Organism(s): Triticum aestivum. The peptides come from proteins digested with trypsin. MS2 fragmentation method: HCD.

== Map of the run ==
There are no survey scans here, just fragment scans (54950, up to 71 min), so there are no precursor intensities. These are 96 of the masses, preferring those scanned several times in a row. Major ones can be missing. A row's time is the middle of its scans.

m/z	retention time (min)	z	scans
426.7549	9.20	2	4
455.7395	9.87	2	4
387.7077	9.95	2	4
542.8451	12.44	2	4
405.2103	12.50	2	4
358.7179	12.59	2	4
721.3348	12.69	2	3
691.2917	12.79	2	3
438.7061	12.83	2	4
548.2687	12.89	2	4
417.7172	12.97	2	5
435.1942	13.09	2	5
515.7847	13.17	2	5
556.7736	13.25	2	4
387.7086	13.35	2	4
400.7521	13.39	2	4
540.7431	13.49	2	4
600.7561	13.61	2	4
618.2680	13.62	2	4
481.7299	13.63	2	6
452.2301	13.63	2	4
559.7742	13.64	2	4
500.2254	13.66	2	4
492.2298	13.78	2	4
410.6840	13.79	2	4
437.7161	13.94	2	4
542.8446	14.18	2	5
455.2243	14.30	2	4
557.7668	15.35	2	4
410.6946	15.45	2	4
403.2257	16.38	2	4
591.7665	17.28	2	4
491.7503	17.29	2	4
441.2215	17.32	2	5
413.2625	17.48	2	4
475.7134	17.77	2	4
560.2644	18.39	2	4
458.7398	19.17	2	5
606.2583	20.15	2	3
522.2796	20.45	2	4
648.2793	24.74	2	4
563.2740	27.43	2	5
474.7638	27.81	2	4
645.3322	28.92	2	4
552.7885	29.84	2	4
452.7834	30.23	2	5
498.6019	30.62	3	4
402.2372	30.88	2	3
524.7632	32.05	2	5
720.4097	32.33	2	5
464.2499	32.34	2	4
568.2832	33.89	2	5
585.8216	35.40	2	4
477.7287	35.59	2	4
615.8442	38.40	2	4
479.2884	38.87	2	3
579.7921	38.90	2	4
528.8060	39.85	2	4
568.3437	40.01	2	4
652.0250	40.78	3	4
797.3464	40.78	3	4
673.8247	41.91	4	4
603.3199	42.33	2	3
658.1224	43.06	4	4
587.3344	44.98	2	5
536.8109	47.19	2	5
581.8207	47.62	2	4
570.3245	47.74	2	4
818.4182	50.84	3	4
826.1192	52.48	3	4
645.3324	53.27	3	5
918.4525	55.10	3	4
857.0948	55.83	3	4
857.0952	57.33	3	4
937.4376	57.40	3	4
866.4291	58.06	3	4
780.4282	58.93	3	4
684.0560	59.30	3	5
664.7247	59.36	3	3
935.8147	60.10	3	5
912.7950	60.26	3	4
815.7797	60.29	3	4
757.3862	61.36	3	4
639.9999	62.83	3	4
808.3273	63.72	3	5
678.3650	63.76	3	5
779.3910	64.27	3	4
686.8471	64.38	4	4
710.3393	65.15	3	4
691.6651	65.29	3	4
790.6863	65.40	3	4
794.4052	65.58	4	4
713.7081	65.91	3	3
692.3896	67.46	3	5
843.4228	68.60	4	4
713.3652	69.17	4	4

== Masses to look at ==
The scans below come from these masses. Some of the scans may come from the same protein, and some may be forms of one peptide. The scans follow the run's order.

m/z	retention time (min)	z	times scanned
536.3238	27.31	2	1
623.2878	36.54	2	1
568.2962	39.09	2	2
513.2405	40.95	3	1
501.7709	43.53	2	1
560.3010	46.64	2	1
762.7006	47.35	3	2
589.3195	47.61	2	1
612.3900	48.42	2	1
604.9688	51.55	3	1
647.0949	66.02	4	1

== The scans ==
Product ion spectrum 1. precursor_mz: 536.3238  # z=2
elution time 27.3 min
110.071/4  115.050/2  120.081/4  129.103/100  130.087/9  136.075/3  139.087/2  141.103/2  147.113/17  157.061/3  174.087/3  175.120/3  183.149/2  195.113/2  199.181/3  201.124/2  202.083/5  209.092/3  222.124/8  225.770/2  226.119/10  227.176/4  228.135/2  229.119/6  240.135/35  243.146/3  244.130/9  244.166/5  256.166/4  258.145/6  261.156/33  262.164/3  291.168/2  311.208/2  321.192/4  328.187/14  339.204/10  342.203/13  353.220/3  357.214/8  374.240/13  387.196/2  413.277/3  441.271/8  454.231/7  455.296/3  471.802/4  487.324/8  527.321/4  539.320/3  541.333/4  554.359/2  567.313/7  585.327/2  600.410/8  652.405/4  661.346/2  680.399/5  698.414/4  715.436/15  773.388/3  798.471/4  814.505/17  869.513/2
Ion assignments: y1 (147.113), y2 (261.156), y3 (374.240), y4 (487.324), y4^2 (244.166), y5 (600.410), y6 (715.436), y7 (814.505), y8^2 (471.802), b2 (258.145), b3 (357.214), b5 (585.327), b6 (698.414), y1-18 (129.103), y1-17 (130.087), y2-18 (243.146), y2-17 (244.130), b2-18 (240.135), b3-18 (339.204), b4-18 (454.231), b5-18 (567.313), b6-18 (680.399), precursor-18^2 (527.321), int LL-28 (199.181), int DL-28 (201.124), int LL (227.176), int IN (228.135), int DL (229.119), int VDL (328.187), int DLL (342.203), int VDLL (441.271)
Peptide: EKVDLLINK (prob. 99%)
Source protein: Enoyl reductase (ER) domain-containing protein (LOC123077248, A0A3B6GQY5)

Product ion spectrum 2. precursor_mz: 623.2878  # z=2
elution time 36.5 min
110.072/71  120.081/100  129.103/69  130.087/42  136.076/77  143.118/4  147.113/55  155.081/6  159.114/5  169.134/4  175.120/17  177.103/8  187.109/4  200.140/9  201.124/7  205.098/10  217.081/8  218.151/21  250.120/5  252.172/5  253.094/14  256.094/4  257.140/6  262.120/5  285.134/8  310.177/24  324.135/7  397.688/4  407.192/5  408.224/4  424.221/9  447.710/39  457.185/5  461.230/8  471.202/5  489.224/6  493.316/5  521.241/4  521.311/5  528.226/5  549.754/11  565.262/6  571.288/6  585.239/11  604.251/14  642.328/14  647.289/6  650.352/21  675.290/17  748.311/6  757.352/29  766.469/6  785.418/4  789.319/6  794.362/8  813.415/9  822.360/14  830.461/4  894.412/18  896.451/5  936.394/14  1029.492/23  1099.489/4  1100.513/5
Ion assignments: y1 (147.113), y2 (310.177), y3 (424.221), y4 (571.288), y5 (642.328), y6 (757.352), y7 (894.412), y7^2 (447.710), y8^2 (521.241), y9^2 (549.754), b2 (205.098), b4 (489.224), b5 (604.251), b6 (675.290), b7 (822.360), b8 (936.394), y1-18 (129.103), y1-17 (130.087), y3-17 (407.192), a2 (177.103), a4 (461.230), a7 (794.362), int HD (253.094), int FH-28 (257.140), int FN (262.120), int FH (285.134), int GFHD (457.185), int FHDA (471.202), immonium H (110.072), immonium F (120.081), immonium Y (136.076)
Peptide: FGFHDAFNYK (prob. 99%)
Source protein: Enoyl reductase (ER) domain-containing protein (LOC123077248, A0A3B6GQY5)

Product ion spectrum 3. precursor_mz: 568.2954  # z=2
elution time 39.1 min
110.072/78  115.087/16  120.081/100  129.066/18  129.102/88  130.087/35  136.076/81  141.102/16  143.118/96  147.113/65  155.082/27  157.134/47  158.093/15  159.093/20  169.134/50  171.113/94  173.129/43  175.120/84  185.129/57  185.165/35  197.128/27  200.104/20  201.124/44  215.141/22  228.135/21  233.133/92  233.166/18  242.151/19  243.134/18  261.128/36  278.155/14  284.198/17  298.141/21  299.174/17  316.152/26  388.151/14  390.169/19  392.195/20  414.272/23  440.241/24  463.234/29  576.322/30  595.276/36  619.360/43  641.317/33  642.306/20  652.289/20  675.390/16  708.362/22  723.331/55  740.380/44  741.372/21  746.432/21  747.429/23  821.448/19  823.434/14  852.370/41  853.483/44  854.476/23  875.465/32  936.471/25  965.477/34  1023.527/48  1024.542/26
Ion assignments: y1 (147.113), y2 (278.155), y3 (392.195), y4 (463.234), y5 (576.322), y6 (675.390), y7 (746.432), y8 (875.465), b2 (261.128), b3 (390.169), y1-18 (129.102), y1-17 (130.087), b2-64 (197.128), a2 (233.133)
Peptide: M[Oxidation]LEAVLANMK (prob. 99%)
Source protein: a variant or close relative of Enoyl reductase (ER) domain-containing protein (LOC123077248, A0A3B6GQY5)
Another precursor seems to contribute: IAVQAGAAGIIVSNHGAR/3 at m/z 568.99, with y1 (175.120), b2 (185.129), b3 (284.198), y4 (440.241), y6 (641.317), y7 (740.380)

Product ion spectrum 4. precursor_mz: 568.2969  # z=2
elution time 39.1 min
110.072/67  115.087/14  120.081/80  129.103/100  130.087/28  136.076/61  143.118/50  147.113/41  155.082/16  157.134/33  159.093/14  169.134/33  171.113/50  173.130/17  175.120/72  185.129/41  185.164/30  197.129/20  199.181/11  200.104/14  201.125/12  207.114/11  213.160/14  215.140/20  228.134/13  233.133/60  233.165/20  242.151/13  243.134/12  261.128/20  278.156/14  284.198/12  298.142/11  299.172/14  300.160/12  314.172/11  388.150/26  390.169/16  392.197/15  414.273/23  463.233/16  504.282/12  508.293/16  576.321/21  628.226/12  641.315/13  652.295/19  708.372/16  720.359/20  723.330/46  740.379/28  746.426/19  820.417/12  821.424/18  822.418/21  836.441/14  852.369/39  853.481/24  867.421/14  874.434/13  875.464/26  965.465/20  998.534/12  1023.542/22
The same precursor as scan 3 and at about the same time. Shared peaks include scan 3's b3, y1, y2, y3, y4, y5, y7 and y8.
Ion assignments: y1 (147.113), y2 (278.156), y3 (392.197), y4 (463.233), y5 (576.321), y7 (746.426), y8 (875.464), b2 (261.128), b3 (390.169), y1-18 (129.103), y1-17 (130.087), b2-64 (197.129), a2 (233.133)
Peptide: M[Oxidation]LEAVLANMK (prob. 99%)
Source protein: a variant or close relative of Enoyl reductase (ER) domain-containing protein (LOC123077248, A0A3B6GQY5)

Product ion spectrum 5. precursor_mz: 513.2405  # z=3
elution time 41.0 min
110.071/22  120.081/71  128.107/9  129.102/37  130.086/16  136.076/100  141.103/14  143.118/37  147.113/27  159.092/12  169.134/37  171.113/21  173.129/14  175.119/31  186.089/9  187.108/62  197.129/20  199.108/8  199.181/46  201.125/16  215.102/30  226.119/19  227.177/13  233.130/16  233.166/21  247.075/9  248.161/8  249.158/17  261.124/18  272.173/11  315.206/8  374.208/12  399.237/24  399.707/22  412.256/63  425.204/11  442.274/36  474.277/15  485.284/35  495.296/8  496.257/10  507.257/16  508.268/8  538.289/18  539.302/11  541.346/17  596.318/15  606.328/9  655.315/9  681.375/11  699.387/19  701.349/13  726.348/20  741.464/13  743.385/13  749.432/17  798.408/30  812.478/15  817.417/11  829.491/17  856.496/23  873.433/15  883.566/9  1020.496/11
Ion assignments: y1 (175.119), y5 (655.315), y6 (726.348), y7 (873.433), y8 (1020.496), b2 (201.125), y4-18 (508.268), a2 (173.129), immonium H (110.071), immonium F (120.081)
Peptide: VTDMAFFAEDVHR (prob. 99%)
Source protein: Enhancer of mRNA-decapping protein 4 WD40 repeat region domain-containing protein (LOC123139392, A0A3B6PN46)

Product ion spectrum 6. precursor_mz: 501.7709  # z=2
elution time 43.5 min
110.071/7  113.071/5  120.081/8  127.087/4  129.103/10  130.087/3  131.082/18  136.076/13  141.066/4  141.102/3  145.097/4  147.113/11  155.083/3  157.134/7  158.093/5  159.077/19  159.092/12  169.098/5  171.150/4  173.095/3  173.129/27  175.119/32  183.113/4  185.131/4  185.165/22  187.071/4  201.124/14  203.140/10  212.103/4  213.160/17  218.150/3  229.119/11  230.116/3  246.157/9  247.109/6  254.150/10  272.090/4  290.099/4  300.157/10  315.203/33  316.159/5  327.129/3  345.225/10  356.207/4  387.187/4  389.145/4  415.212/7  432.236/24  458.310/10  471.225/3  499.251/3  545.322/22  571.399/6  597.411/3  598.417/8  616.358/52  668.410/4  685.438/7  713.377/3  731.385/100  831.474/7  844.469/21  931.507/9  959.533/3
Ion assignments: y1 (175.119), y2 (246.157), y3 (432.236), y4 (545.322), y5 (616.358), y6 (731.385), y7 (844.469), y8 (931.507), b2 (159.077), b4 (387.187), y1-17 (158.093), y3-17 (415.212), y6-18 (713.377), b2-18 (141.066), b3-18 (254.150), a2 (131.082), int SI-28 (173.129), int SI-18 (183.113), int DA (187.071), int SI (201.124), int ID (229.119), int IDA (300.157), immonium W (159.092)
Peptide: ASIDALWAR (prob. 99%)
Source protein: Enhancer of mRNA-decapping protein 4 WD40 repeat region domain-containing protein (LOC123139392, A0A3B6PN46)

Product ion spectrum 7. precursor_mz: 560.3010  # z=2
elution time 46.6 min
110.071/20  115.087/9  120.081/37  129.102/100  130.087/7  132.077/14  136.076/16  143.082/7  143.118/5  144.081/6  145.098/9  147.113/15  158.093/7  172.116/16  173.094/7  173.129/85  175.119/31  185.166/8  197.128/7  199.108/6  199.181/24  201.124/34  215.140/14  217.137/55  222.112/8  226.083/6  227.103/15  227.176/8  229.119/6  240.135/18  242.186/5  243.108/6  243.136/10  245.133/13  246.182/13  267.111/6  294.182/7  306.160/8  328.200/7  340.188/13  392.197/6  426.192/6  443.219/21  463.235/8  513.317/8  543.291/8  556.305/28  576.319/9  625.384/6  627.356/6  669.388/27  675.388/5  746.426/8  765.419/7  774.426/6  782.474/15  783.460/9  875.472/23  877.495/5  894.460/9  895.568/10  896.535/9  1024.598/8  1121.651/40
Compared with scan 3, this peptide measures about 15.99 Da lighter. Recurring here: that scan's y1, y3, y4, y5, y6, y7 and y8. Shifted by that mass: that scan's b2 to 245.133.
Ion assignments: y1 (147.113), y3 (392.197), y4 (463.235), y5 (576.319), y6 (675.388), y7 (746.426), y8 (875.472), b2 (245.133), y1-18 (129.102), y1-17 (130.087), a2 (217.137)
Peptide: MLEAVLANMK (prob. 99%)
Source protein: a variant or close relative of Enoyl reductase (ER) domain-containing protein (LOC123077248, A0A3B6GQY5)
Another precursor seems to contribute: SLVEKPELLLLHMR/3 at m/z 559.99, with y1 (175.119), b2 (201.124), y2 (306.160), y3 (443.219), y4 (556.305), y5 (669.388), y6 (782.474), y8 (1024.598), y9 (1121.651)

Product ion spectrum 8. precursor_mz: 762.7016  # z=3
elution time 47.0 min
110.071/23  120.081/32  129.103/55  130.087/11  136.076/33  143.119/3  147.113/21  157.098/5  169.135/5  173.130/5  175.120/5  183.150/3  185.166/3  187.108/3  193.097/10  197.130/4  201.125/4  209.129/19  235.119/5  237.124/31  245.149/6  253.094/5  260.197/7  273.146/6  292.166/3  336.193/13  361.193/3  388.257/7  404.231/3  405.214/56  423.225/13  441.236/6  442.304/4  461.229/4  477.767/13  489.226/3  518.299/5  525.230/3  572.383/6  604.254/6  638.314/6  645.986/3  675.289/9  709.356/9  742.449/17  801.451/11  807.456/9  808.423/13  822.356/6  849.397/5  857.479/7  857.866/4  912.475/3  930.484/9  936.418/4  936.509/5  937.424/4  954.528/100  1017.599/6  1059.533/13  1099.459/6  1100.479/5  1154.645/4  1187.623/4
Relative to scan 2, the neutral mass is about 1040.52 Da heavier. The peaks in common include scan 2's b4, b5, b6, b7 and y1.
Ion assignments: y1 (147.113), y2 (260.197), y4 (388.257), y6 (572.383), y9 (801.451), y10 (930.484), y11 (1059.533), y12 (1187.623), b4 (489.226), b5 (604.254), b6 (675.289), b7 (822.356), b8 (936.418), b9 (1099.459), b15^2 (857.866), y1-18 (129.103), y1-17 (130.087), y10-18 (912.475), a4 (461.229), immonium H (110.071), immonium F (120.081), immonium Y (136.076), b8+i (937.424)
Peptide: FGFHDAFNYKEEGGDLAGALK (prob. 99%)
Source protein: a variant or close relative of Enoyl reductase (ER) domain-containing protein (LOC123077248, A0A3B6GQY5)

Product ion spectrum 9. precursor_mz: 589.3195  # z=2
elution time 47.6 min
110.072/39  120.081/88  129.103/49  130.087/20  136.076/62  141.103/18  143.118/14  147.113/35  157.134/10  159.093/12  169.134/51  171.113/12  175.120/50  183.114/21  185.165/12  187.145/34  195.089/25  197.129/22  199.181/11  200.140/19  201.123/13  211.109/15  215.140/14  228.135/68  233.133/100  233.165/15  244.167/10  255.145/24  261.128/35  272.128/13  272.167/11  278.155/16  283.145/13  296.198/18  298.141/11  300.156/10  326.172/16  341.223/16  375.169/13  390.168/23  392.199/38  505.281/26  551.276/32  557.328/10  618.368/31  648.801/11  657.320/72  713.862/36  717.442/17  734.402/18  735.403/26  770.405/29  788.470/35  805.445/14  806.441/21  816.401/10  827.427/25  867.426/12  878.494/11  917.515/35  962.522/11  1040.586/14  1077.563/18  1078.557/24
Ion assignments: y1 (147.113), y2 (278.155), y3 (392.199), y4 (505.281), y5 (618.368), y6 (717.442), y7 (788.470), y8 (917.515), b2 (261.128), b3 (390.168), y1-18 (129.103), y1-17 (130.087), y3-17 (375.169), b2-64 (197.129), b3-64 (326.172), a2 (233.133), int EAV (300.156), int LLN (341.223)
Peptide: M[Oxidation]LEAVLLNMK (prob. 99%)
Source protein: Enoyl reductase (ER) domain-containing protein (LOC123077248, A0A3B6GQY5)

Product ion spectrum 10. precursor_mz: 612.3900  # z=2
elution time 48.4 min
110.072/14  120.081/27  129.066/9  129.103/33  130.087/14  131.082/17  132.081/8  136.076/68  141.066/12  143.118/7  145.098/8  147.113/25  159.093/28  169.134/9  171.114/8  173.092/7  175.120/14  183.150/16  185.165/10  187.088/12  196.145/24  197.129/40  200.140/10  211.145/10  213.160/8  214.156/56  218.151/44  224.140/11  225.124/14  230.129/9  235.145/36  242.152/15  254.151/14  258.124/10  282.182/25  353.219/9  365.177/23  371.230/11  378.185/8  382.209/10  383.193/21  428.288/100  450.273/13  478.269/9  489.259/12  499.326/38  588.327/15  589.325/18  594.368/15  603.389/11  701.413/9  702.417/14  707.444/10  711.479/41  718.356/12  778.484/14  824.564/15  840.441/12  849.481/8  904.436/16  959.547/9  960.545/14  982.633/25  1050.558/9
Ion assignments: y1 (147.113), y2 (218.151), y4 (428.288), y5 (499.326), y7 (711.479), y8 (824.564), y10 (982.633), b2 (242.152), y1-18 (129.103), y1-17 (130.087), y2-18 (200.140), b2-18 (224.140), b2-17 (225.124), b4-18 (382.209), b4-17 (383.193), b6-18 (594.368), b7-18 (707.444), b8-18 (778.484), a2 (214.156), precursor-18^2 (603.389), int LG-28 (143.118), int LG (171.114), int PI-28 (183.150), int IV-28 (185.165), int PI (211.145), int IV (213.160), int IAP (282.182), int APIA (353.219), int GTIV (371.230)
Peptide: QLGTIVIAPIAK (prob. 99%)
Source protein: Enhancer of mRNA-decapping protein 4 WD40 repeat region domain-containing protein (LOC123139392, A0A3B6PN46)

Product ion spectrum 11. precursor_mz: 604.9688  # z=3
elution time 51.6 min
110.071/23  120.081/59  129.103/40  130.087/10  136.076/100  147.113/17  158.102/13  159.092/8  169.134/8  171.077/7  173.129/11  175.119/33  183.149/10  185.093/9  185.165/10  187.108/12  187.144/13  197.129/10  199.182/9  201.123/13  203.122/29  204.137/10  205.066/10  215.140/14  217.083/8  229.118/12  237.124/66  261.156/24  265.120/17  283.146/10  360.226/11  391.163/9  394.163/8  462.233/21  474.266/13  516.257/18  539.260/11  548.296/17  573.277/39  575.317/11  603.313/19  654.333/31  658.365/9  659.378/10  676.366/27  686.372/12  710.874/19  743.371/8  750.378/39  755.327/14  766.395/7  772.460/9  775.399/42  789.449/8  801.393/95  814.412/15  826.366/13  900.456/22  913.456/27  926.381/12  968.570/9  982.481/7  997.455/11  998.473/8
Ion assignments: y1 (147.113), y2 (204.137), y3 (261.156), y4 (360.226), y5 (474.266), y6 (603.313), y7 (750.378), y8 (913.456), b4 (516.257), b5 (573.277), b6 (686.372), b7 (801.393), b8 (900.456), y1-18 (129.103), y1-17 (130.087), y2-17 (187.108), a6 (658.365), int ID-28 (201.123), int ID (229.118), int FEN (391.163), immonium F (120.081), immonium Y (136.076)
Peptide: RFPDGIDVYFENVGGK (prob. 99%)
Source protein: Enoyl reductase (ER) domain-containing protein (LOC123077248, A0A3B6GQY5)

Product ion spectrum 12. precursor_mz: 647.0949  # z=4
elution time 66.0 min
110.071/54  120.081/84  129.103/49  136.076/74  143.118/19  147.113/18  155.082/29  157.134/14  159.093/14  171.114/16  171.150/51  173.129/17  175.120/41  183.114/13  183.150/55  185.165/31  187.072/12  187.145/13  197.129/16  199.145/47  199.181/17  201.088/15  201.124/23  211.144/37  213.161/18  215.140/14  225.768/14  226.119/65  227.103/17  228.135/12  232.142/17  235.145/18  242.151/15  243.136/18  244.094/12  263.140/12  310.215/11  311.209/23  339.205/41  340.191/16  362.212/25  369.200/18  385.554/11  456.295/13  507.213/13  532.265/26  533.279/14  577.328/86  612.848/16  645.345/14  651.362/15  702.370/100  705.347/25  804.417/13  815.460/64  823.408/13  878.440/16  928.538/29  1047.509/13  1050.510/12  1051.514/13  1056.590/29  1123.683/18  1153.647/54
Ion assignments: y1 (175.120), y2 (232.142), y3 (369.200), y4 (532.265), y5 (645.345), y6 (702.370), y7 (815.460), y8 (928.538), y10 (1056.590), y11 (1153.647), y11^2 (577.328), y12^2 (612.848), b2 (199.145), b3 (362.212), b6 (705.347), b7 (804.417), b10 (1047.509), a2 (171.150), int VA-28 (143.118), int PG (155.082), int VA (171.114), int AD (187.072), int EA (201.088), int LE-28 (215.140), int APG (226.119), int VY-28 (235.145), int GAL (242.151), int LE (243.136), int ADG (244.094), int VY (263.140), int PGAL (339.205), int YVED (507.213), immonium H (110.071), immonium Y (136.076)
Peptide: VVYVEDVADGLEAAPGALIGLYHGR via the M+1 peak (prob. 99%)
Source protein: Enoyl reductase (ER) domain-containing protein (LOC123077248, A0A3B6GQY5)

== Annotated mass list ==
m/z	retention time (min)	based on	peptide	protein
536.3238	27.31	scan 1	EKVDLLINK	Enoyl reductase (ER) domain-containing protein (A0A3B6GQY5)
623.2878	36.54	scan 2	FGFHDAFNYK	Enoyl reductase (ER) domain-containing protein (A0A3B6GQY5)
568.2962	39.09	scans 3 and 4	M[Oxidation]LEAVLANMK	a variant or close relative of Enoyl reductase (ER) domain-containing protein (A0A3B6GQY5)
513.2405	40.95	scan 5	VTDMAFFAEDVHR	Enhancer of mRNA-decapping protein 4 WD40 repeat region domain-containing protein (A0A3B6PN46)
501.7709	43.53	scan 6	ASIDALWAR	Enhancer of mRNA-decapping protein 4 WD40 repeat region domain-containing protein (A0A3B6PN46)
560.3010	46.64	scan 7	MLEAVLANMK	a variant or close relative of Enoyl reductase (ER) domain-containing protein (A0A3B6GQY5)
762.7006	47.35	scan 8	FGFHDAFNYKEEGGDLAGALK	a variant or close relative of Enoyl reductase (ER) domain-containing protein (A0A3B6GQY5)
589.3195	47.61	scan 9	M[Oxidation]LEAVLLNMK	Enoyl reductase (ER) domain-containing protein (A0A3B6GQY5)
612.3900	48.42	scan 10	QLGTIVIAPIAK	Enhancer of mRNA-decapping protein 4 WD40 repeat region domain-containing protein (A0A3B6PN46)
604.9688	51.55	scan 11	RFPDGIDVYFENVGGK	Enoyl reductase (ER) domain-containing protein (A0A3B6GQY5)
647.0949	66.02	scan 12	VVYVEDVADGLEAAPGALIGLYHGR via the M+1 peak	Enoyl reductase (ER) domain-containing protein (A0A3B6GQY5)

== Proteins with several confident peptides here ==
- Scans 1, 2, 3, 4, 7, 8, 9, 11 and 12: 7 peptides of Enoyl reductase (ER) domain-containing protein (LOC123077248, A0A3B6GQY5) or of its close relatives.
- Scans 5, 6 and 10: 3 peptides of Enhancer of mRNA-decapping protein 4 WD40 repeat region domain-containing protein (LOC123139392, A0A3B6PN46). These scans cover residues 247-259, 953-964 and 983-991 of its 1356 residues.